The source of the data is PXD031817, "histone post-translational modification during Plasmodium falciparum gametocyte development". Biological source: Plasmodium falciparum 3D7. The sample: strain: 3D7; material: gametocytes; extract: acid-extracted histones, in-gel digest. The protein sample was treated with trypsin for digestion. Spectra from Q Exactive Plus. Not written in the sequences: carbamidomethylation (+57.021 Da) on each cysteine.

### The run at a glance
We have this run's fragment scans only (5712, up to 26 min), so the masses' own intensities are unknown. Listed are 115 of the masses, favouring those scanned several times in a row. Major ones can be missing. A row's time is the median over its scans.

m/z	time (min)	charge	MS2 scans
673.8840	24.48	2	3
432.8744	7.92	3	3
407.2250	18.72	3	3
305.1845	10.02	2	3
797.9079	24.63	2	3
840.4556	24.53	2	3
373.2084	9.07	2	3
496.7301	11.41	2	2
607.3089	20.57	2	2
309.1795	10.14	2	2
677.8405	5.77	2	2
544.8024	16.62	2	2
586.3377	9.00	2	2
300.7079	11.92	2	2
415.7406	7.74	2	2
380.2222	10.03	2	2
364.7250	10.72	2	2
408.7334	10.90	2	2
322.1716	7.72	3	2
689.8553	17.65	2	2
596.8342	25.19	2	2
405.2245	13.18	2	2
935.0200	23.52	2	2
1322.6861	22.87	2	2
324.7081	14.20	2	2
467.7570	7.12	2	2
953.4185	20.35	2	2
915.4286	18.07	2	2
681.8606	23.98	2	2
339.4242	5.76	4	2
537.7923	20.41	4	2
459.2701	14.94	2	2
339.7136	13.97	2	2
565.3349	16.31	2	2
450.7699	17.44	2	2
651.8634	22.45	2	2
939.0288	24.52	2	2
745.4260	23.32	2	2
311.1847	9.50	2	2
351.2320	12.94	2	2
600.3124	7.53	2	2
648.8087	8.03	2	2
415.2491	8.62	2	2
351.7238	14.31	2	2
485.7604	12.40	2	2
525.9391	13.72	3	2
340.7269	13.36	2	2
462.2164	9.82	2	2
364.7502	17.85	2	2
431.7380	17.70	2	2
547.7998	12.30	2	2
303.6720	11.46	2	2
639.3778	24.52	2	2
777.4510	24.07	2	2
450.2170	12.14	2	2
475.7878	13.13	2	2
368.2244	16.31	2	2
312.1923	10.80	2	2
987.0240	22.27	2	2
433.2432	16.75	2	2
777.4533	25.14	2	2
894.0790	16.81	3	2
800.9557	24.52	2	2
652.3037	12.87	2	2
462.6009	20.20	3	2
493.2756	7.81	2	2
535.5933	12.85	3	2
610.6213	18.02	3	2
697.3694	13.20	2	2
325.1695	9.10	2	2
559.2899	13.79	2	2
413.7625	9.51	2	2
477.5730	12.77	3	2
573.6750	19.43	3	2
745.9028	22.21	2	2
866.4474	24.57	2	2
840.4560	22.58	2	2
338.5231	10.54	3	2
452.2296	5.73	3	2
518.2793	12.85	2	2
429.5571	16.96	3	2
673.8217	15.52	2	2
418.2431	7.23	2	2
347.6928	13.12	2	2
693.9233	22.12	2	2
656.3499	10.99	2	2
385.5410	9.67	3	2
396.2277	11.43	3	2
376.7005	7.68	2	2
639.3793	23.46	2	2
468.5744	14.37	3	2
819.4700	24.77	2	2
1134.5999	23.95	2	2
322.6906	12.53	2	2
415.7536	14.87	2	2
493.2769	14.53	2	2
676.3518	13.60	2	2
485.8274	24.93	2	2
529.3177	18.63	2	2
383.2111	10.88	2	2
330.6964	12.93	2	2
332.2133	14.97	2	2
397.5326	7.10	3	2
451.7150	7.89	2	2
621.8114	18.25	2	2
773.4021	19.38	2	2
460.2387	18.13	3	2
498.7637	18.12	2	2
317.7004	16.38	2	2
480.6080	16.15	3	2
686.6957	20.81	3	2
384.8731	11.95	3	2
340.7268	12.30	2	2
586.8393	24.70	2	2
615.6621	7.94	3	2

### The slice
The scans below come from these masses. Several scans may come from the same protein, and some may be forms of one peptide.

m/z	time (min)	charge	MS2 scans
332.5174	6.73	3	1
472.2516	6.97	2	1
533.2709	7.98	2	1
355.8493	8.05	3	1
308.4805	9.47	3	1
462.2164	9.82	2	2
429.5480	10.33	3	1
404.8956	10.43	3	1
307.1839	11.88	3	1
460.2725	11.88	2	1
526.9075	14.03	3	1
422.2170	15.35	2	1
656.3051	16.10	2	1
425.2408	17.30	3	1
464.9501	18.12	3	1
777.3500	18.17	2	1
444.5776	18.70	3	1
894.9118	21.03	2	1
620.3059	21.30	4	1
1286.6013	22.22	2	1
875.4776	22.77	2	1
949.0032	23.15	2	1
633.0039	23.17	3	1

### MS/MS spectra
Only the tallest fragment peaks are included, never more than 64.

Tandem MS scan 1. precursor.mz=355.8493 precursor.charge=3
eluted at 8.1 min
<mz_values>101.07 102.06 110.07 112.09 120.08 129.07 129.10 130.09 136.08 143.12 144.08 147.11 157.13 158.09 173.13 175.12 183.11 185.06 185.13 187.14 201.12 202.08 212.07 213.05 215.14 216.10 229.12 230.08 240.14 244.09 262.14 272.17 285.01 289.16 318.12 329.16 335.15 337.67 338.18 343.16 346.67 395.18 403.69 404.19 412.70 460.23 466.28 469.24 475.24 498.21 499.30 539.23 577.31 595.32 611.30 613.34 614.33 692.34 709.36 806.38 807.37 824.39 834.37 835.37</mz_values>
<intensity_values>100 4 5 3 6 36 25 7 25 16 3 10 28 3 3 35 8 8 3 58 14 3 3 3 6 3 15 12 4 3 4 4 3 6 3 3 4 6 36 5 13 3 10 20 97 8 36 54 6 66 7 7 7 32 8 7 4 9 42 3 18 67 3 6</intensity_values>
ID: GAIDNEKYR (0.99)
Protein: Small ribosomal subunit protein uS10 (PF3D7_1003500, Q8IK02)
Fragment matches: 175.12 -> y(1) | 338.18 -> y(2) | 466.28 -> y(3) | 595.32 -> y(4) | 709.36 -> y(5) | 824.39 -> y(6) | 412.70 -> y(6)²⁺ | 469.24 -> y(7)²⁺ | 129.07 -> b(2) | 158.09 -> y(1)-NH3 | 577.31 -> y(4)-H2O | 289.16 -> y(4)-H2O²⁺ | 692.34 -> y(5)-NH3 | 346.67 -> y(5)-NH3²⁺ | 806.38 -> y(6)-H2O | 807.37 -> y(6)-NH3 | 403.69 -> y(6)-H2O²⁺ | 404.19 -> y(6)-NH3²⁺ | 460.23 -> y(7)-H2O²⁺ | 101.07 -> a(2) | 157.13 -> internal AI-CO | 185.13 -> internal AI | 201.12 -> internal ID-CO | 202.08 -> internal DN-CO | 216.10 -> internal NE-CO | 229.12 -> internal ID | 230.08 -> internal DN | 244.09 -> internal NE | 343.16 -> internal IDN | 102.06 -> imm(E) | 112.09 -> imm(R-NH3) | 136.08 -> imm(Y)

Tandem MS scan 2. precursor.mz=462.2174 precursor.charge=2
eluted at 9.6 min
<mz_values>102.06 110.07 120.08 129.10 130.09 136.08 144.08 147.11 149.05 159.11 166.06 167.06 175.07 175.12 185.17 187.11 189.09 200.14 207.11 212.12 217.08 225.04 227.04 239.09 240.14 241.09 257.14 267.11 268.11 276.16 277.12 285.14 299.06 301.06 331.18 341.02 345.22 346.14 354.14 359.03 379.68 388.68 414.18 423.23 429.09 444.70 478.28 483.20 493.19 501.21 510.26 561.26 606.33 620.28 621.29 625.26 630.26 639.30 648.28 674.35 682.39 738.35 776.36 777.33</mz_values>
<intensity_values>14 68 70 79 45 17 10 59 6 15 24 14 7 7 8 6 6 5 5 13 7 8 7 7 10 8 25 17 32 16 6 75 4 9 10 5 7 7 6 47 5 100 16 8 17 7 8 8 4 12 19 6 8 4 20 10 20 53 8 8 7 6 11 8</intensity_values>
ID: FHESFEK (0.99)
Protein: Plasmodium RESA N-terminal domain-containing protein (PF3D7_0115100, Q8I2C9)
Fragment matches: 147.11 -> y(1) | 276.16 -> y(2) | 423.23 -> y(3) | 510.26 -> y(4) | 639.30 -> y(5) | 776.36 -> y(6) | 388.68 -> y(6)²⁺ | 285.14 -> b(2) | 414.18 -> b(3) | 501.21 -> b(4) | 648.28 -> b(5) | 777.33 -> b(6) | 129.10 -> y(1)-H2O | 130.09 -> y(1)-NH3 | 621.29 -> y(5)-H2O | 379.68 -> y(6)-H2O²⁺ | 483.20 -> b(4)-H2O | 257.14 -> a(2) | 620.28 -> a(5) | 189.09 -> internal ES-CO | 217.08 -> internal ES | 267.11 -> internal HE | 277.12 -> internal FE | 354.14 -> internal HES | 493.19 -> internal ESFE | 102.06 -> imm(E) | 110.07 -> imm(H) | 120.08 -> imm(F)

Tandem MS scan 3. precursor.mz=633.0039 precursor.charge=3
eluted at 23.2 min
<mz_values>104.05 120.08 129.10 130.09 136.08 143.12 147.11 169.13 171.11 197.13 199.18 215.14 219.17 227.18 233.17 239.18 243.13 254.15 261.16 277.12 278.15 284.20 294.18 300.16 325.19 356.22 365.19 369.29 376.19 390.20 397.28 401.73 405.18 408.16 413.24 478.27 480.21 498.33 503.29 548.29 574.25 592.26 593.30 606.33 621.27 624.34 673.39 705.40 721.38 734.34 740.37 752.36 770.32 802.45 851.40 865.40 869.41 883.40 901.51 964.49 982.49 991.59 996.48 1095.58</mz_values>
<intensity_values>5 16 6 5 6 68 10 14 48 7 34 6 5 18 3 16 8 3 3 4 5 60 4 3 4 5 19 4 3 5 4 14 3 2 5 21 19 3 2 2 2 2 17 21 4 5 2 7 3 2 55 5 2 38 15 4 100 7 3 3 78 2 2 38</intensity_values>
ID: LSFQEFMIVPVGAPSFK (0.99)
Protein: Enolase (ENO, Q8IJN7)
Fragment matches: 147.11 -> y(1) | 294.18 -> y(2) | 478.27 -> y(4) | 606.33 -> y(6) | 705.40 -> y(7) | 802.45 -> y(8) | 401.73 -> y(8)²⁺ | 901.51 -> y(9) | 752.36 -> b(6) | 883.40 -> b(7) | 996.48 -> b(8) | 129.10 -> y(1)-H2O | 130.09 -> y(1)-NH3 | 865.40 -> b(7)-H2O | 104.05 -> imm(M) | 120.08 -> imm(F)

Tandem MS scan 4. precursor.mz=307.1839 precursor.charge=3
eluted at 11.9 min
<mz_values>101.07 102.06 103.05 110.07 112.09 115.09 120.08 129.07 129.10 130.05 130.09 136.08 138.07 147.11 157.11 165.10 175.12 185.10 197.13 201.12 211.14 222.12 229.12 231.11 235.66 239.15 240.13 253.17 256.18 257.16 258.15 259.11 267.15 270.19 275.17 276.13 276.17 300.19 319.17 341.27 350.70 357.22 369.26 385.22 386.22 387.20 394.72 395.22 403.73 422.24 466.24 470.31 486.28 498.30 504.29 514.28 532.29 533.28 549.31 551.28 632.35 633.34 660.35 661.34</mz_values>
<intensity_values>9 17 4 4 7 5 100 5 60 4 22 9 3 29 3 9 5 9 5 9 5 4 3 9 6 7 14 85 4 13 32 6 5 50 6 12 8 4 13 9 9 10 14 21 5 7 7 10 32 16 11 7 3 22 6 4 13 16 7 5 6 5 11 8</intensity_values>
ID: IRVEFQK (0.99)
Protein: V-type proton ATPase subunit E, putative (PF3D7_0934500, Q8I2H3)
Fragment matches: 147.11 -> y(1) | 275.17 -> y(2) | 422.24 -> y(3) | 551.28 -> y(4) | 403.73 -> y(6)²⁺ | 270.19 -> b(2) | 369.26 -> b(3) | 498.30 -> b(4) | 129.10 -> y(1)-H2O | 130.09 -> y(1)-NH3 | 257.16 -> y(2)-H2O | 258.15 -> y(2)-NH3 | 533.28 -> y(4)-H2O | 394.72 -> y(6)-H2O²⁺ | 395.22 -> y(6)-NH3²⁺ | 253.17 -> b(2)-NH3 | 341.27 -> a(3) | 470.31 -> a(4) | 201.12 -> internal VE-CO | 229.12 -> internal VE | 256.18 -> internal RV | 276.13 -> internal FQ | 385.22 -> internal RVE | 532.29 -> internal RVEF | 101.07 -> imm(Q) | 102.06 -> imm(E) | 112.09 -> imm(R-NH3) | 120.08 -> imm(F)

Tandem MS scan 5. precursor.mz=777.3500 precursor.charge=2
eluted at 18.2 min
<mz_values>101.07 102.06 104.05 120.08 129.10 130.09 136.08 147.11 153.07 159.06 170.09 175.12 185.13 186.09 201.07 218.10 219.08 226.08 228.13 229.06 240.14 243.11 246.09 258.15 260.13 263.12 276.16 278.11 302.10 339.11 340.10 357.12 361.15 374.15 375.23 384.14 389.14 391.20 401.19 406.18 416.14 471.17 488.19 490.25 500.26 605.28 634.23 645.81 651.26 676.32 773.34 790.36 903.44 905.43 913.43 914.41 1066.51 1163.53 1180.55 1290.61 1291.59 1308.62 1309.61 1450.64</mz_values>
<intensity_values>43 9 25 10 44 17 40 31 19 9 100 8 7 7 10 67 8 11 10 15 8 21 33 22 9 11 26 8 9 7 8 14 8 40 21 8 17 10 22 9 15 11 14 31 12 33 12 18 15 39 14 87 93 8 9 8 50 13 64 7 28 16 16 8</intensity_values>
ID: NMQNYLNADDVEK (0.99)
Protein: ATP synthase-associated protein, putative (PF3D7_1024300, Q8IJG2)
Fragment matches: 147.11 -> y(1) | 276.16 -> y(2) | 375.23 -> y(3) | 490.25 -> y(4) | 605.28 -> y(5) | 676.32 -> y(6) | 790.36 -> y(7) | 903.44 -> y(8) | 1066.51 -> y(9) | 1180.55 -> y(10) | 246.09 -> b(2) | 374.15 -> b(3) | 488.19 -> b(4) | 651.26 -> b(5) | 129.10 -> y(1)-H2O | 130.09 -> y(1)-NH3 | 258.15 -> y(2)-H2O | 773.34 -> y(7)-NH3 | 1163.53 -> y(10)-NH3 | 1291.59 -> y(11)-NH3 | 645.81 -> y(11)-H2O²⁺ | 229.06 -> b(2)-NH3 | 357.12 -> b(3)-NH3 | 634.23 -> b(5)-NH3 | 218.10 -> a(2) | 186.09 -> internal NA | 228.13 -> internal LN | 243.11 -> internal QN | 278.11 -> internal NY | 302.10 -> internal ADD | 391.20 -> internal NYL | 406.18 -> internal QNY | 416.14 -> internal NADD | 101.07 -> imm(Q) | 102.06 -> imm(E) | 104.05 -> imm(M) | 136.08 -> imm(Y)

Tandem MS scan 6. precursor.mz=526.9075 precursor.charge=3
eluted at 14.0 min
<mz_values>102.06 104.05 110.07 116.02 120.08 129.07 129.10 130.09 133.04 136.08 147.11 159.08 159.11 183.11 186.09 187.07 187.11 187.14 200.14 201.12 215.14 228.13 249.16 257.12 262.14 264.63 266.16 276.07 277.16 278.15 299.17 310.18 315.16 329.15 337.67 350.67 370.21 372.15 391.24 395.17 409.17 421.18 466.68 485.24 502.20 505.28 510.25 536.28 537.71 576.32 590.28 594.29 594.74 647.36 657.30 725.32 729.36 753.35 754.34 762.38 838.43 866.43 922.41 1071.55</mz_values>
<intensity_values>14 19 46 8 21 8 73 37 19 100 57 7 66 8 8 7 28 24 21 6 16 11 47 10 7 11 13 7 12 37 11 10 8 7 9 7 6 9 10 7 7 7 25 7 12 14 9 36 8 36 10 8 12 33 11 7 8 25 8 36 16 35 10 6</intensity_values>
ID: HKFDECDAANIMK (0.99)
Protein: Calcium-dependent protein kinase 1 (CDPK1, P62344)
Fragment matches: 147.11 -> y(1) | 278.15 -> y(2) | 391.24 -> y(3) | 505.28 -> y(4) | 576.32 -> y(5) | 647.36 -> y(6) | 762.38 -> y(7) | 922.41 -> y(8) | 266.16 -> b(2) | 264.63 -> b(4)²⁺ | 657.30 -> b(5) | 329.15 -> b(5)²⁺ | 409.17 -> b(6)²⁺ | 466.68 -> b(7)²⁺ | 502.20 -> b(8)²⁺ | 537.71 -> b(9)²⁺ | 594.74 -> b(10)²⁺ | 129.10 -> y(1)-H2O | 130.09 -> y(1)-NH3 | 510.25 -> b(4)-H2O | 257.12 -> internal AAN | 299.17 -> internal ANI | 370.21 -> internal AANI | 372.15 -> internal DAAN | 102.06 -> imm(E) | 104.05 -> imm(M) | 110.07 -> imm(H) | 120.08 -> imm(F) | 133.04 -> imm(C(cam))

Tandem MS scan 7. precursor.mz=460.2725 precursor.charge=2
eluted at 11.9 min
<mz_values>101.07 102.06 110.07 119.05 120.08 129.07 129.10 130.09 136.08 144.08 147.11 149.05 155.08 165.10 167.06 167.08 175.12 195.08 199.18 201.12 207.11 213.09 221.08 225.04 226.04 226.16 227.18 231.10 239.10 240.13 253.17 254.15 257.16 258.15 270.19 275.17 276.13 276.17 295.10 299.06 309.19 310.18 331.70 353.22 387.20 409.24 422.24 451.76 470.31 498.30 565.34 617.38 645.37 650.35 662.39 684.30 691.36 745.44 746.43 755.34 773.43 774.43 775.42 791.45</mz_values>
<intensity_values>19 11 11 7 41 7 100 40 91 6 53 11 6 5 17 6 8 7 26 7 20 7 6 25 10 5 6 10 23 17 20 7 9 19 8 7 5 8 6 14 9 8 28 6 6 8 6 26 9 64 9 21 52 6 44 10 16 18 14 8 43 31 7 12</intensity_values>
Same neutral mass as scan 4, in a different charge state and at about the same time. The peaks in common include scan 4's b(2), b(4), y(1), y(2) and y(3).
ID: IRVEFQK (0.98)
Protein: V-type proton ATPase subunit E, putative (PF3D7_0934500, Q8I2H3)
Fragment matches: 147.11 -> y(1) | 275.17 -> y(2) | 422.24 -> y(3) | 650.35 -> y(5) | 270.19 -> b(2) | 498.30 -> b(4) | 645.37 -> b(5) | 773.43 -> b(6) | 129.10 -> y(1)-H2O | 130.09 -> y(1)-NH3 | 257.16 -> y(2)-H2O | 258.15 -> y(2)-NH3 | 253.17 -> b(2)-NH3 | 470.31 -> a(4) | 617.38 -> a(5) | 745.44 -> a(6) | 451.76 -> p-NH3²⁺ | 101.07 -> imm(Q) | 102.06 -> imm(E) | 120.08 -> imm(F)

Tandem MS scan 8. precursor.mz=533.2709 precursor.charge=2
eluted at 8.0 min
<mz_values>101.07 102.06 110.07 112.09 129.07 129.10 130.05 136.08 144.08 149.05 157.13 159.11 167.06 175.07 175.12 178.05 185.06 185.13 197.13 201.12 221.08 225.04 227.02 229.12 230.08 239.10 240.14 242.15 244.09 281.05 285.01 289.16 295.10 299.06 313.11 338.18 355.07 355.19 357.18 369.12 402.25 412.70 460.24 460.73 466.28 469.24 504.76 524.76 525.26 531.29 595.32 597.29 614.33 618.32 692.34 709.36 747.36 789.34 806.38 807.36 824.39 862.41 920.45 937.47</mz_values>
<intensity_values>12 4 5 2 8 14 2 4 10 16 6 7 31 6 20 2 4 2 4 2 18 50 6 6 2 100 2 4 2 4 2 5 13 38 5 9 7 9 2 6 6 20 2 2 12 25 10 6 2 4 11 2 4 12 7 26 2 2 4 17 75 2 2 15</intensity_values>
Same neutral mass as scan 1, at another charge and at about the same time. Recurring here: that scan's y(1), y(2), y(3), y(4), y(5), y(6), y(6)²⁺ and y(7)²⁺.
ID: GAIDNEKYR (0.99)
Protein: Small ribosomal subunit protein uS10 (PF3D7_1003500, Q8IK02)
Fragment matches: 175.12 -> y(1) | 338.18 -> y(2) | 466.28 -> y(3) | 595.32 -> y(4) | 709.36 -> y(5) | 355.19 -> y(5)²⁺ | 824.39 -> y(6) | 412.70 -> y(6)²⁺ | 937.47 -> y(7) | 469.24 -> y(7)²⁺ | 504.76 -> y(8)²⁺ | 129.07 -> b(2) | 242.15 -> b(3) | 357.18 -> b(4) | 289.16 -> y(4)-H2O²⁺ | 692.34 -> y(5)-NH3 | 806.38 -> y(6)-H2O | 807.36 -> y(6)-NH3 | 920.45 -> y(7)-NH3 | 460.24 -> y(7)-H2O²⁺ | 460.73 -> y(7)-NH3²⁺ | 101.07 -> a(2) | 524.76 -> p-NH3²⁺ | 157.13 -> internal AI-CO | 185.13 -> internal AI | 201.12 -> internal ID-CO | 229.12 -> internal ID | 230.08 -> internal DN | 244.09 -> internal NE | 102.06 -> imm(E) | 112.09 -> imm(R-NH3) | 136.08 -> imm(Y)

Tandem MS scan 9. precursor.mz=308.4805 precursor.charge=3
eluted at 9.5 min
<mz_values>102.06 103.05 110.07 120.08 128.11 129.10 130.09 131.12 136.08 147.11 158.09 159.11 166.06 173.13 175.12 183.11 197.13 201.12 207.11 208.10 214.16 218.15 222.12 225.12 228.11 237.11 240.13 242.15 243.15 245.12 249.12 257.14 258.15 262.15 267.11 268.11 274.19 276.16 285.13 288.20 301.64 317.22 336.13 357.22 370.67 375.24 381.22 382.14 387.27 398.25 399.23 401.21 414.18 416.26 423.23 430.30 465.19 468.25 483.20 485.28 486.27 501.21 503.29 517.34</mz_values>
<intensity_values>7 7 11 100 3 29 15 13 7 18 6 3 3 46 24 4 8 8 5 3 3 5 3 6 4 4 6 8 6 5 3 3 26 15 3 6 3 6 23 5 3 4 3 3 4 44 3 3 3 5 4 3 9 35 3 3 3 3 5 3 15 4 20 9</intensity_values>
Same neutral mass as scan 2, in a different charge state and at about the same time. The peaks in common include scan 2's b(2), b(3), b(4), y(1), y(2) and y(3).
ID: FHESFEK (0.95)
Protein: Plasmodium RESA N-terminal domain-containing protein (PF3D7_0115100, Q8I2C9)
Fragment matches: 147.11 -> y(1) | 276.16 -> y(2) | 423.23 -> y(3) | 285.13 -> b(2) | 414.18 -> b(3) | 501.21 -> b(4) | 129.10 -> y(1)-H2O | 130.09 -> y(1)-NH3 | 258.15 -> y(2)-H2O | 483.20 -> b(4)-H2O | 257.14 -> a(2) | 102.06 -> imm(E) | 110.07 -> imm(H) | 120.08 -> imm(F)

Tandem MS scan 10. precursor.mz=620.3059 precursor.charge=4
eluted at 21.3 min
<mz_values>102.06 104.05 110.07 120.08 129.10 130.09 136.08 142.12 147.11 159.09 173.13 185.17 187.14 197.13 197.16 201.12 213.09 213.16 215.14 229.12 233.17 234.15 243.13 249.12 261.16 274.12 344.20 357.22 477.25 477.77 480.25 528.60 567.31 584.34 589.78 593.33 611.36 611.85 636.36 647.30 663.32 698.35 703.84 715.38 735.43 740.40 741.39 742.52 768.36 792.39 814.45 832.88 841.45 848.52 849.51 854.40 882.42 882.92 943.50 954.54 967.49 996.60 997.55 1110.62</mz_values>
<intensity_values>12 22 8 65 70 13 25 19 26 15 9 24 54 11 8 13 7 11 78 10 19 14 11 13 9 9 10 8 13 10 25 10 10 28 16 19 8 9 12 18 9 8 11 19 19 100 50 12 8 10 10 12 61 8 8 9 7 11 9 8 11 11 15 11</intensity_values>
ID: KIDNLMVEELDGSKNEWGWSK (0.99)
Protein: Enolase (ENO, Q8IJN7)
Fragment matches: 147.11 -> y(1) | 234.15 -> y(2) | 477.25 -> y(4) | 663.32 -> y(5) | 589.78 -> y(10)²⁺ | 647.30 -> y(11)²⁺ | 703.84 -> y(12)²⁺ | 768.36 -> y(13)²⁺ | 832.88 -> y(14)²⁺ | 882.42 -> y(15)²⁺ | 357.22 -> b(3) | 584.34 -> b(5) | 715.38 -> b(6) | 814.45 -> b(7) | 943.50 -> b(8) | 129.10 -> y(1)-H2O | 130.09 -> y(1)-NH3 | 567.31 -> b(5)-NH3 | 698.35 -> b(6)-NH3 | 102.06 -> imm(E) | 104.05 -> imm(M) | 159.09 -> imm(W) | 882.92 -> y(15)²⁺+i

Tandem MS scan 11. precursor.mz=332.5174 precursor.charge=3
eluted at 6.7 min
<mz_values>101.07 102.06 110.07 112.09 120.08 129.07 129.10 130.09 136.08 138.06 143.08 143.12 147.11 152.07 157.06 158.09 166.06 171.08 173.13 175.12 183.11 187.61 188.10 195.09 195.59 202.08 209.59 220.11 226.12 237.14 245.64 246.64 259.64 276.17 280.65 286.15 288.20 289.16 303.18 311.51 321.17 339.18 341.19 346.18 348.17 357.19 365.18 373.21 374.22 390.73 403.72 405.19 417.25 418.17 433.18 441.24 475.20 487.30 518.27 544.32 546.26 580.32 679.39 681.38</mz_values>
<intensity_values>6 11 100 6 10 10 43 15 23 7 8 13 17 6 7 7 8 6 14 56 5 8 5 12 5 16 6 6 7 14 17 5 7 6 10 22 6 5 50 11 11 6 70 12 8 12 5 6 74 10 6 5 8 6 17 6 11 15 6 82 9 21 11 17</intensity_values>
ID: NTVHGLAQR (0.99)
Protein: Uncharacterized protein (PF3D7_1358400, A0A5K1K9A9)
Fragment matches: 175.12 -> y(1) | 303.18 -> y(2) | 374.22 -> y(3) | 187.61 -> y(3)²⁺ | 487.30 -> y(4) | 544.32 -> y(5) | 681.38 -> y(6) | 341.19 -> y(6)²⁺ | 390.73 -> y(7)²⁺ | 158.09 -> y(1)-NH3 | 286.15 -> y(2)-NH3 | 357.19 -> y(3)-NH3 | 188.10 -> a(2) | 195.09 -> internal HG | 237.14 -> internal VH | 101.07 -> imm(Q) | 110.07 -> imm(H) | 112.09 -> imm(R-NH3)

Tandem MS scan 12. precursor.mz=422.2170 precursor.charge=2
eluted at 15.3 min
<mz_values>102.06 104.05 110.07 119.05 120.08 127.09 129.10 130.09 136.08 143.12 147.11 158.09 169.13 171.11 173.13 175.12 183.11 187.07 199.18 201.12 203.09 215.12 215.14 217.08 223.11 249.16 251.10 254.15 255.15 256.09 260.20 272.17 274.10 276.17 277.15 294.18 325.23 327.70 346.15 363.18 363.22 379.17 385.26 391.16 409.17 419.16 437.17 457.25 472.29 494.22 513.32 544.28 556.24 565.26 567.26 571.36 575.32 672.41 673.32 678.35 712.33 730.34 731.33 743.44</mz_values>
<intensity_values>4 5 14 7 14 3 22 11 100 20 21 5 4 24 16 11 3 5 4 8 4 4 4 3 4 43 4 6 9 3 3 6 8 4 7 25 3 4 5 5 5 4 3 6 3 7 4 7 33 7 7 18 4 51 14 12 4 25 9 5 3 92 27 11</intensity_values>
ID: IGESYFK (0.99)
Protein: Calcium-dependent protein kinase 1 (CDPK1, P62344)
Fragment matches: 147.11 -> y(1) | 294.18 -> y(2) | 457.25 -> y(3) | 544.28 -> y(4) | 673.32 -> y(5) | 730.34 -> y(6) | 171.11 -> b(2) | 129.10 -> y(1)-H2O | 130.09 -> y(1)-NH3 | 276.17 -> y(2)-H2O | 277.15 -> y(2)-NH3 | 712.33 -> y(6)-H2O | 143.12 -> a(2) | 187.07 -> internal GE | 217.08 -> internal ES | 223.11 -> internal SY-CO | 251.10 -> internal SY | 256.09 -> internal GES-H2O | 274.10 -> internal GES | 437.17 -> internal GESY | 102.06 -> imm(E) | 120.08 -> imm(F) | 136.08 -> imm(Y)

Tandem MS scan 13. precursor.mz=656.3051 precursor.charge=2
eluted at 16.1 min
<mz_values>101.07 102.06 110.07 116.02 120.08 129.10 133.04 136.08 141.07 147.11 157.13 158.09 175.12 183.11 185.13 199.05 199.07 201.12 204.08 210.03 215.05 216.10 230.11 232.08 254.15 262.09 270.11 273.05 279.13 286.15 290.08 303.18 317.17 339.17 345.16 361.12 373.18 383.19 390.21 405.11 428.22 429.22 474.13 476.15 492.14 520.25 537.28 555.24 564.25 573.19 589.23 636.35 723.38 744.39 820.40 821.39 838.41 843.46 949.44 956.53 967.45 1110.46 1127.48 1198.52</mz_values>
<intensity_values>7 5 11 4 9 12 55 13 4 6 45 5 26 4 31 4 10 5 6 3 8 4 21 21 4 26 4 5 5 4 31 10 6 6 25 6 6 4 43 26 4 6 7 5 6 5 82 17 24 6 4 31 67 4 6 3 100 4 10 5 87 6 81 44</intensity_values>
ID: IACEDSVFSQR (0.99)
Protein: Plasmodium RESA N-terminal domain-containing protein (PF3D7_0115100, Q8I2C9)
Fragment matches: 175.12 -> y(1) | 303.18 -> y(2) | 390.21 -> y(3) | 537.28 -> y(4) | 636.35 -> y(5) | 723.38 -> y(6) | 838.41 -> y(7) | 967.45 -> y(8) | 1127.48 -> y(9) | 564.25 -> y(9)²⁺ | 1198.52 -> y(10) | 185.13 -> b(2) | 345.16 -> b(3) | 589.23 -> b(5) | 158.09 -> y(1)-NH3 | 286.15 -> y(2)-NH3 | 373.18 -> y(3)-NH3 | 520.25 -> y(4)-NH3 | 820.40 -> y(7)-H2O | 821.39 -> y(7)-NH3 | 949.44 -> y(8)-H2O | 1110.46 -> y(9)-NH3 | 555.24 -> y(9)-H2O²⁺ | 157.13 -> a(2) | 317.17 -> a(3) | 204.08 -> internal AC-CO | 216.10 -> internal SQ | 232.08 -> internal AC | 262.09 -> internal CE-CO | 290.08 -> internal CE | 361.12 -> internal ACE | 405.11 -> internal CED | 476.15 -> internal ACED | 492.14 -> internal CEDS | 101.07 -> imm(Q) | 102.06 -> imm(E) | 120.08 -> imm(F) | 133.04 -> imm(C(cam))

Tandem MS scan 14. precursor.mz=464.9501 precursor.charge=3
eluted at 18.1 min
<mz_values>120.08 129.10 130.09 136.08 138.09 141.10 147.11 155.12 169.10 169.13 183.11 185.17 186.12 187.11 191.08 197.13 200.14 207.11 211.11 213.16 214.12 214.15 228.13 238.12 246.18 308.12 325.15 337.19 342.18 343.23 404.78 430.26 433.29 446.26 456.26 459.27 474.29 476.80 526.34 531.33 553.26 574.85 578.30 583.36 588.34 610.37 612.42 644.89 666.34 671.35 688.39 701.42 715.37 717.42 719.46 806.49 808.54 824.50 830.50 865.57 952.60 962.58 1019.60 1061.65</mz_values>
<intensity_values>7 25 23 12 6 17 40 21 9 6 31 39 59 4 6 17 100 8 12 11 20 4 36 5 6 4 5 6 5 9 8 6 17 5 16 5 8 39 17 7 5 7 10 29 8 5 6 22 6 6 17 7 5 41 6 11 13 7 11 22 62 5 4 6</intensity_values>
ID: NLNVSGPVRLPVK (0.99)
Protein: Small ribosomal subunit protein uS10 (PF3D7_1003500, Q8IK02)
Fragment matches: 147.11 -> y(1) | 246.18 -> y(2) | 343.23 -> y(3) | 612.42 -> y(5) | 808.54 -> y(7) | 404.78 -> y(7)²⁺ | 865.57 -> y(8) | 433.29 -> y(8)²⁺ | 952.60 -> y(9) | 476.80 -> y(9)²⁺ | 526.34 -> y(10)²⁺ | 583.36 -> y(11)²⁺ | 228.13 -> b(2) | 342.18 -> b(3) | 129.10 -> y(1)-H2O | 130.09 -> y(1)-NH3 | 574.85 -> y(11)-NH3²⁺ | 211.11 -> b(2)-NH3 | 325.15 -> b(3)-NH3 | 200.14 -> a(2) | 459.27 -> p-NH3³⁺ | 169.10 -> internal VS-H2O | 169.13 -> internal PV-CO | 186.12 -> internal NV-CO | 187.11 -> internal VS | 197.13 -> internal PV | 214.12 -> internal NV

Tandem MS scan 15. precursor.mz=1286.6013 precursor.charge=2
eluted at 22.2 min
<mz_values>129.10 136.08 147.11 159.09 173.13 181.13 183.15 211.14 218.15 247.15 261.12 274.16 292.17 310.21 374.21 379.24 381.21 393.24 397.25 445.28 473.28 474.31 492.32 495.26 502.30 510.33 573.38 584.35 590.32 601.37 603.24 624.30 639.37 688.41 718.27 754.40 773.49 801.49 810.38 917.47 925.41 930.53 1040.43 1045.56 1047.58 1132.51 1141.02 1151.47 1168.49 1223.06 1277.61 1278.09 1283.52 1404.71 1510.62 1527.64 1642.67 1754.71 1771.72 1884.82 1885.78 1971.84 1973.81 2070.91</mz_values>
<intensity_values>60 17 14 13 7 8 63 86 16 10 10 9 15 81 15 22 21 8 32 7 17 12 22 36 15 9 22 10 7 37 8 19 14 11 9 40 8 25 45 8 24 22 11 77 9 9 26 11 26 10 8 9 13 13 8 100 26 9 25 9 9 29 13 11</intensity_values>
ID: KYPIVSIEDPFDQDDWENYAK (0.99)
Protein: Enolase (ENO, Q8IJN7)
Fragment matches: 147.11 -> y(1) | 218.15 -> y(2) | 381.21 -> y(3) | 495.26 -> y(4) | 624.30 -> y(5) | 810.38 -> y(6) | 925.41 -> y(7) | 1040.43 -> y(8) | 1168.49 -> y(9) | 1283.52 -> y(10) | 1527.64 -> y(12) | 1642.67 -> y(13) | 1771.72 -> y(14) | 1971.84 -> y(16) | 2070.91 -> y(17) | 1141.02 -> y(19)²⁺ | 292.17 -> b(2) | 502.30 -> b(4) | 601.37 -> b(5) | 688.41 -> b(6) | 801.49 -> b(7) | 930.53 -> b(8) | 1045.56 -> b(9) | 1404.71 -> b(12) | 129.10 -> y(1)-H2O | 1151.47 -> y(9)-NH3 | 1510.62 -> y(12)-NH3 | 1132.51 -> y(19)-NH3²⁺ | 274.16 -> b(2)-H2O | 584.35 -> b(5)-NH3 | 573.38 -> a(5) | 773.49 -> a(7) | 1278.09 -> p-NH3²⁺ | 183.15 -> internal PI-CO | 211.14 -> internal PI | 261.12 -> internal YP | 310.21 -> internal PIV | 374.21 -> internal YPI | 397.25 -> internal PIVS | 473.28 -> internal YPIV | 510.33 -> internal PIVSI | 603.24 -> internal PFDQD | 639.37 -> internal PIVSIE | 718.27 -> internal PFDQDD | 136.08 -> imm(Y) | 159.09 -> imm(W)

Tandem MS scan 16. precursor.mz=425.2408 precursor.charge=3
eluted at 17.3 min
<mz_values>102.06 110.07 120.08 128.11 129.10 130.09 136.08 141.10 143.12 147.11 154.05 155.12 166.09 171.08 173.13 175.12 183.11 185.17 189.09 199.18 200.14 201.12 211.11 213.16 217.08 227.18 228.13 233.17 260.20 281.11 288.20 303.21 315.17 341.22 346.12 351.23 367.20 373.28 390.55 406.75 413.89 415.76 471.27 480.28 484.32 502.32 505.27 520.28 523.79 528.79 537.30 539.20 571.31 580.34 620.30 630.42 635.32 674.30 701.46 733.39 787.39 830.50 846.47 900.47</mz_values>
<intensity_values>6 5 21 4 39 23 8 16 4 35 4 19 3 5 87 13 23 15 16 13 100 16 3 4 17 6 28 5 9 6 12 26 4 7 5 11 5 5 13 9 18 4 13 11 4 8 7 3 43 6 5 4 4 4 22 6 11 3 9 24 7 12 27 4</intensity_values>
ID: NISEEAKELIK (0.99)
Protein: Calcium-dependent protein kinase 1 (CDPK1, P62344)
Fragment matches: 147.11 -> y(1) | 260.20 -> y(2) | 373.28 -> y(3) | 502.32 -> y(4) | 630.42 -> y(5) | 701.46 -> y(6) | 351.23 -> y(6)²⁺ | 830.50 -> y(7) | 415.76 -> y(7)²⁺ | 480.28 -> y(8)²⁺ | 523.79 -> y(9)²⁺ | 580.34 -> y(10)²⁺ | 228.13 -> b(2) | 315.17 -> b(3) | 129.10 -> y(1)-H2O | 130.09 -> y(1)-NH3 | 484.32 -> y(4)-H2O | 406.75 -> y(7)-H2O²⁺ | 471.27 -> y(8)-H2O²⁺ | 211.11 -> b(2)-NH3 | 200.14 -> a(2) | 346.12 -> internal SEE | 102.06 -> imm(E)

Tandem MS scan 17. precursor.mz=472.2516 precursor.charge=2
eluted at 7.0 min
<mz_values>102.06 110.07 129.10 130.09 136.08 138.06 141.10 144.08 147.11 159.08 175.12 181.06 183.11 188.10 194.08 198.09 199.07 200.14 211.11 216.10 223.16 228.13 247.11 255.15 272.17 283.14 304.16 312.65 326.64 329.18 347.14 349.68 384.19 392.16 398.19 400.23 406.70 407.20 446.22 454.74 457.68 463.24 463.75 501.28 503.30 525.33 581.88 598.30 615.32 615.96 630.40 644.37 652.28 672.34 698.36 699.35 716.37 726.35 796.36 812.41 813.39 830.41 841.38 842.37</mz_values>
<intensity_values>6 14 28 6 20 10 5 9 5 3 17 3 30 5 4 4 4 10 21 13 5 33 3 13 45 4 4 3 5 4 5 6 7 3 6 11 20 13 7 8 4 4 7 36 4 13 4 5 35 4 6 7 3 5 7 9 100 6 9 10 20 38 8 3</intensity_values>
ID: LNTNTQPR (0.99)
Protein: Proteasome subunit beta (PF3D7_1328100, Q8I6T3)
Fragment matches: 175.12 -> y(1) | 272.17 -> y(2) | 400.23 -> y(3) | 501.28 -> y(4) | 615.32 -> y(5) | 716.37 -> y(6) | 830.41 -> y(7) | 228.13 -> b(2) | 329.18 -> b(3) | 255.15 -> y(2)-NH3 | 598.30 -> y(5)-NH3 | 698.36 -> y(6)-H2O | 699.35 -> y(6)-NH3 | 349.68 -> y(6)-H2O²⁺ | 812.41 -> y(7)-H2O | 813.39 -> y(7)-NH3 | 406.70 -> y(7)-H2O²⁺ | 407.20 -> y(7)-NH3²⁺ | 211.11 -> b(2)-NH3 | 200.14 -> a(2) | 463.24 -> p-H2O²⁺ | 188.10 -> internal NT-CO | 198.09 -> internal NT-H2O | 216.10 -> internal NT

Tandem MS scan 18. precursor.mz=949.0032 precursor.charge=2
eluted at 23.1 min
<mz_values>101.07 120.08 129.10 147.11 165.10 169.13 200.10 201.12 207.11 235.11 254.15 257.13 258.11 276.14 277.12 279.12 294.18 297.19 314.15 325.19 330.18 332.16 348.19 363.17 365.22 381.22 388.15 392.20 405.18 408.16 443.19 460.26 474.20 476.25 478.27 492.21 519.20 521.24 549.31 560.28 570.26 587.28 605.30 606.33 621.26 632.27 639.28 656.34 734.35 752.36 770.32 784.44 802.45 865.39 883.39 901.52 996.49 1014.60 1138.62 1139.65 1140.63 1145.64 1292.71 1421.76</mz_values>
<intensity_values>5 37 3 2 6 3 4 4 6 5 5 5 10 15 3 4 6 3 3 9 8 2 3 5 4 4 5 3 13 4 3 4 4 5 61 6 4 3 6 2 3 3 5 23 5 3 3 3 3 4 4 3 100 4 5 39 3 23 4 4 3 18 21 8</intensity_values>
Same neutral mass as scan 3, at another charge and at about the same time. Shared peaks include scan 3's b(6), b(8), y(1), y(2), y(4), y(6), y(8) and y(9).
ID: LSFQEFMIVPVGAPSFK (0.99)
Protein: Enolase (ENO, Q8IJN7)
Fragment matches: 147.11 -> y(1) | 294.18 -> y(2) | 381.22 -> y(3) | 478.27 -> y(4) | 549.31 -> y(5) | 606.33 -> y(6) | 802.45 -> y(8) | 901.52 -> y(9) | 1014.60 -> y(10) | 1145.64 -> y(11) | 1292.71 -> y(12) | 1421.76 -> y(13) | 201.12 -> b(2) | 348.19 -> b(3) | 476.25 -> b(4) | 605.30 -> b(5) | 752.36 -> b(6) | 996.49 -> b(8) | 129.10 -> y(1)-H2O | 784.44 -> y(8)-H2O | 330.18 -> b(3)-H2O | 587.28 -> b(5)-H2O | 734.35 -> b(6)-H2O | 865.39 -> b(7)-H2O | 207.11 -> internal SF-CO | 235.11 -> internal SF | 254.15 -> internal PVG | 258.11 -> internal QE | 276.14 -> internal FQ | 277.12 -> internal EF | 279.12 -> internal FM | 314.15 -> internal PSF-H2O | 325.19 -> internal PVGA | 332.16 -> internal PSF | 363.17 -> internal SFQ | 392.20 -> internal FMI | 405.18 -> internal FQE | 408.16 -> internal EFM | 492.21 -> internal SFQE | 521.24 -> internal EFMI | 101.07 -> imm(Q) | 120.08 -> imm(F)

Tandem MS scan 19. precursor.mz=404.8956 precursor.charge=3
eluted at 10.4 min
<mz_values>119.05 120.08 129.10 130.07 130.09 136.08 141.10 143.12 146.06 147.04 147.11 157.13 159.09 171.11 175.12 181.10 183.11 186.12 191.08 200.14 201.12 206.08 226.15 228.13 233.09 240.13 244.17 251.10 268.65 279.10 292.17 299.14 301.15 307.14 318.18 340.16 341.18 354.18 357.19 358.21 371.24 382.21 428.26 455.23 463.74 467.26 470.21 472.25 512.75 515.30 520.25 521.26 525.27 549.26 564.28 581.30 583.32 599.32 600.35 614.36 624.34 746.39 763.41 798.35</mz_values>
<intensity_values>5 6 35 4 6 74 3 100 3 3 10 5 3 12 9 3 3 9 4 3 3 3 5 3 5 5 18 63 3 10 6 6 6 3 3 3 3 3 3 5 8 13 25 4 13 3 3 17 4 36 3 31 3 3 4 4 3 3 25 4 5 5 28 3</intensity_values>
ID: EKNLNVSGPVR (0.99)
Protein: Small ribosomal subunit protein uS10 (PF3D7_1003500, Q8IK02)
Fragment matches: 175.12 -> y(1) | 371.24 -> y(3) | 186.12 -> y(3)²⁺ | 428.26 -> y(4) | 515.30 -> y(5) | 614.36 -> y(6) | 599.32 -> b(5) | 240.13 -> b(2)-H2O | 354.18 -> b(3)-H2O | 467.26 -> b(4)-H2O | 581.30 -> b(5)-H2O | 341.18 -> b(6)-NH3²⁺
Probably mixed in: GLDYYKNNPK/3 at m/z 404.54, with 147.11 -> y(1) | 171.11 -> b(2) | 244.17 -> y(2) | 358.21 -> y(3) | 472.25 -> y(4) | 600.35 -> y(5) | 763.41 -> y(6)

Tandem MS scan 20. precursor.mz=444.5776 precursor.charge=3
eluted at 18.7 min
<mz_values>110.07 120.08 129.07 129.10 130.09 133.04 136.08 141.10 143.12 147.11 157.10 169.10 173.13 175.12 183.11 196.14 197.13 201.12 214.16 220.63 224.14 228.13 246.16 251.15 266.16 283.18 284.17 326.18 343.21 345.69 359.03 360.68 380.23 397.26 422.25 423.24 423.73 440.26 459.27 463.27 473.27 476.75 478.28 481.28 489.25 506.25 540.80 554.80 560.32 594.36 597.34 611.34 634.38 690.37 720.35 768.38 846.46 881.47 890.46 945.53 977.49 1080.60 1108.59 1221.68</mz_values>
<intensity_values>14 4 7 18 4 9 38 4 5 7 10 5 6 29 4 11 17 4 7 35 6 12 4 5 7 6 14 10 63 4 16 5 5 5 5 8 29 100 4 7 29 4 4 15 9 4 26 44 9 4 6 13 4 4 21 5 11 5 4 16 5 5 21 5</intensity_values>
ID: QILSGICYLHK (0.99)
Protein: Calcium-dependent protein kinase 1 (CDPK1, P62344)
Fragment matches: 147.11 -> y(1) | 284.17 -> y(2) | 397.26 -> y(3) | 560.32 -> y(4) | 720.35 -> y(5) | 360.68 -> y(5)²⁺ | 890.46 -> y(7) | 977.49 -> y(8) | 489.25 -> y(8)²⁺ | 129.10 -> y(1)-H2O | 130.09 -> y(1)-NH3 | 266.16 -> y(2)-H2O | 380.23 -> y(3)-NH3 | 224.14 -> b(2)-H2O | 481.28 -> b(5)-H2O | 594.36 -> b(6)-H2O | 214.16 -> a(2) | 110.07 -> imm(H) | 133.04 -> imm(C(cam)) | 136.08 -> imm(Y)
Probably mixed in: GVALHRPDVYLLPPAR/4 at m/z 444.26, with 157.10 -> b(2) | 175.12 -> y(1) | 228.13 -> b(3) | 246.16 -> y(2) | 343.21 -> y(3) | 440.26 -> y(4) | 478.28 -> b(5) | 634.38 -> b(6) | 846.46 -> b(8) | 945.53 -> b(9) | 1108.59 -> b(10) | 1221.68 -> b(11)

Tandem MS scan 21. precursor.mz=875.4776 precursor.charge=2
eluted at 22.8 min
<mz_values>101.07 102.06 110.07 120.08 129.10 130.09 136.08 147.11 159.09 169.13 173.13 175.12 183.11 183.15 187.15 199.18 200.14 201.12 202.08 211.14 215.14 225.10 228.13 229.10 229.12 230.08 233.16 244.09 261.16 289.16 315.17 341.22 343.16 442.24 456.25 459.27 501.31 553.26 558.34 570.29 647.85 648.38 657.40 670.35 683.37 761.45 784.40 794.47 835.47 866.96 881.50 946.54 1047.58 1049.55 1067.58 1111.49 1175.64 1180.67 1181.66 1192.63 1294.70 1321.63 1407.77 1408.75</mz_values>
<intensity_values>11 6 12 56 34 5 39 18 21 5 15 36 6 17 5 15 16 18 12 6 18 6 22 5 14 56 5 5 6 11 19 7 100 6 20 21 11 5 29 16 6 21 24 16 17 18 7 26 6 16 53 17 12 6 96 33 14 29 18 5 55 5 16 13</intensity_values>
ID: NDLINIWSHVVGINR (0.99)
Protein: Plasmodium RESA N-terminal domain-containing protein (PF3D7_0115100, Q8I2C9)
Fragment matches: 175.12 -> y(1) | 289.16 -> y(2) | 459.27 -> y(4) | 558.34 -> y(5) | 657.40 -> y(6) | 794.47 -> y(7) | 881.50 -> y(8) | 1067.58 -> y(9) | 1180.67 -> y(10) | 1294.70 -> y(11) | 647.85 -> y(11)²⁺ | 1407.77 -> y(12) | 230.08 -> b(2) | 343.16 -> b(3) | 456.25 -> b(4) | 570.29 -> b(5) | 683.37 -> b(6) | 1192.63 -> b(10) | 442.24 -> y(4)-NH3 | 1049.55 -> y(9)-H2O | 553.26 -> b(5)-NH3 | 202.08 -> a(2) | 315.17 -> a(3) | 866.96 -> p-NH3²⁺ | 200.14 -> internal IN-CO | 201.12 -> internal DL-CO | 225.10 -> internal SH | 228.13 -> internal IN | 229.12 -> internal DL | 341.22 -> internal LIN | 110.07 -> imm(H) | 159.09 -> imm(W)

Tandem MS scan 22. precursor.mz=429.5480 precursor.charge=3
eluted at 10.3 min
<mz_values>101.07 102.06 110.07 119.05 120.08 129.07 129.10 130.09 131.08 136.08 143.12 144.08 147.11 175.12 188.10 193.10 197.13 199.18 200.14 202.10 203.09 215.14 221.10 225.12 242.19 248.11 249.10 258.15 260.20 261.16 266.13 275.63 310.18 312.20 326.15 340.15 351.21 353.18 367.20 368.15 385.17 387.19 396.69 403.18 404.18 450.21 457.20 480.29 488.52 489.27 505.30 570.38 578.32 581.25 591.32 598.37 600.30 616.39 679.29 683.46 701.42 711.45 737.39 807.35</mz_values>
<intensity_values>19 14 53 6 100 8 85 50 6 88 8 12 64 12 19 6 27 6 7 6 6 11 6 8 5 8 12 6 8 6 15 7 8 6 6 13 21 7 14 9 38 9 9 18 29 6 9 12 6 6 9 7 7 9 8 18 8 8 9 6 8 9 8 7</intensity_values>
ID: HQHFEQLGYK (0.99)
Protein: Heptatricopeptide repeat and RAP domain-containing protein, putative (PF3D7_0105200, Q8I289)
Fragment matches: 147.11 -> y(1) | 310.18 -> y(2) | 367.20 -> y(3) | 480.29 -> y(4) | 737.39 -> y(6) | 266.13 -> b(2) | 403.18 -> b(3) | 202.10 -> b(3)²⁺ | 275.63 -> b(4)²⁺ | 679.29 -> b(5) | 340.15 -> b(5)²⁺ | 807.35 -> b(6) | 404.18 -> b(6)²⁺ | 129.10 -> y(1)-H2O | 130.09 -> y(1)-NH3 | 591.32 -> y(5)-NH3 | 248.11 -> b(2)-H2O | 249.10 -> b(2)-NH3 | 385.17 -> b(3)-H2O | 101.07 -> imm(Q) | 102.06 -> imm(E) | 110.07 -> imm(H) | 120.08 -> imm(F) | 136.08 -> imm(Y)

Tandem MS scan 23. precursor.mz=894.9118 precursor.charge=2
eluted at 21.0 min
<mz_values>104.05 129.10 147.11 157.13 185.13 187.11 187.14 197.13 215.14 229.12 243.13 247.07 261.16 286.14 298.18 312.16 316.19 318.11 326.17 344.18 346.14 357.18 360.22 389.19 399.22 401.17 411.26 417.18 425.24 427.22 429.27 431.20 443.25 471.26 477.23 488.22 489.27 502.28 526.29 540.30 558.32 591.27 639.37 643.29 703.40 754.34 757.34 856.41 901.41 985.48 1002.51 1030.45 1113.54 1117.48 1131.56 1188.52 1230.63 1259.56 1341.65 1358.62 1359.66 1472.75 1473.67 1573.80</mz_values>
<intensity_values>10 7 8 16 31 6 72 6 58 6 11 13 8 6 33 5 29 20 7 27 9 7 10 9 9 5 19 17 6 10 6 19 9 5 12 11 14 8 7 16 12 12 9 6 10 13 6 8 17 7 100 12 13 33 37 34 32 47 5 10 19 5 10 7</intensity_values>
ID: IAMDVAASEFYNSENK (0.99)
Protein: Enolase (ENO, Q8IJN7)
Fragment matches: 147.11 -> y(1) | 261.16 -> y(2) | 477.23 -> y(4) | 591.27 -> y(5) | 754.34 -> y(6) | 901.41 -> y(7) | 1030.45 -> y(8) | 1117.48 -> y(9) | 1188.52 -> y(10) | 1259.56 -> y(11) | 1358.62 -> y(12) | 185.13 -> b(2) | 431.20 -> b(4) | 129.10 -> y(1)-H2O | 157.13 -> a(2) | 286.14 -> internal DVA | 318.11 -> internal AMD | 346.14 -> internal MDV | 357.18 -> internal DVAA | 417.18 -> internal AMDV | 104.05 -> imm(M)
Probably mixed in: TITLEVEPSDTIENVK/2 at m/z 894.47, with 215.14 -> b(2) | 316.19 -> b(3) | 360.22 -> y(3) | 429.27 -> b(4) | 489.27 -> y(4) | 558.32 -> b(5) | 703.40 -> y(6) | 1002.51 -> y(9) | 1131.56 -> y(10) | 1230.63 -> y(11) | 1359.66 -> y(12) | 1472.75 -> y(13) | 1573.80 -> y(14)

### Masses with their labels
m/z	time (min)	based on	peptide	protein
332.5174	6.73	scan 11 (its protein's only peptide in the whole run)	NTVHGLAQR	Uncharacterized protein (A0A5K1K9A9) (rests on one peptide)
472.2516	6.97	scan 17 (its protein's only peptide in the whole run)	LNTNTQPR	Proteasome subunit beta (Q8I6T3) (rests on one peptide)
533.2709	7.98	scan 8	GAIDNEKYR	Small ribosomal subunit protein uS10 (Q8IK02)
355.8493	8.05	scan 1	GAIDNEKYR	Small ribosomal subunit protein uS10 (Q8IK02)
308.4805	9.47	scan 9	FHESFEK	Plasmodium RESA N-terminal domain-containing protein (Q8I2C9)
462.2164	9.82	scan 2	FHESFEK	Plasmodium RESA N-terminal domain-containing protein (Q8I2C9)
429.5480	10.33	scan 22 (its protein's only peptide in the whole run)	HQHFEQLGYK	Heptatricopeptide repeat and RAP domain-containing protein, putative (Q8I289) (rests on one peptide)
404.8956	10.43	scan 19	EKNLNVSGPVR	Small ribosomal subunit protein uS10 (Q8IK02)
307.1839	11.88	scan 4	IRVEFQK	V-type proton ATPase subunit E, putative (Q8I2H3)
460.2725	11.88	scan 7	IRVEFQK	V-type proton ATPase subunit E, putative (Q8I2H3)
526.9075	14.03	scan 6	HKFDECDAANIMK	CDPK1
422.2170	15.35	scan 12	IGESYFK	CDPK1
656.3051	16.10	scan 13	IACEDSVFSQR	Plasmodium RESA N-terminal domain-containing protein (Q8I2C9)
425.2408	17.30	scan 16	NISEEAKELIK	CDPK1
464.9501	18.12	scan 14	NLNVSGPVRLPVK	Small ribosomal subunit protein uS10 (Q8IK02)
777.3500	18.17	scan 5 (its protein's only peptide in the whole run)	NMQNYLNADDVEK	ATP synthase-associated protein, putative (Q8IJG2) (rests on one peptide)
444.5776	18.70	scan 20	QILSGICYLHK	CDPK1
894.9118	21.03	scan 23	IAMDVAASEFYNSENK	ENO
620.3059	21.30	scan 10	KIDNLMVEELDGSKNEWGWSK	ENO
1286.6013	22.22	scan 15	KYPIVSIEDPFDQDDWENYAK	ENO
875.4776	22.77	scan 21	NDLINIWSHVVGINR	Plasmodium RESA N-terminal domain-containing protein (Q8I2C9)
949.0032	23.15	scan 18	LSFQEFMIVPVGAPSFK	ENO
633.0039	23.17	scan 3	LSFQEFMIVPVGAPSFK	ENO

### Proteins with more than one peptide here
- Scans 1, 8, 14 and 19: 3 peptides of Small ribosomal subunit protein uS10 (PF3D7_1003500, Q8IK02). These scans cover residues 7-15 and 44-58 of its 118 residues.
- Scans 2, 9, 13 and 21: 3 peptides of Plasmodium RESA N-terminal domain-containing protein (PF3D7_0115100, Q8I2C9). These scans cover residues 157-171, 224-234 and 274-280 of its 293 residues.
- Scans 3, 10, 15, 18 and 23: 4 peptides of Enolase (ENO, Q8IJN7). These scans cover residues 89-109, 171-187, 250-265 and 297-317 of its 446 residues.
- Scans 6, 12, 16 and 20: 4 peptides of Calcium-dependent protein kinase 1 (CDPK1, P62344). These scans cover residues 52-58, 161-184 and 293-303 of its 524 residues.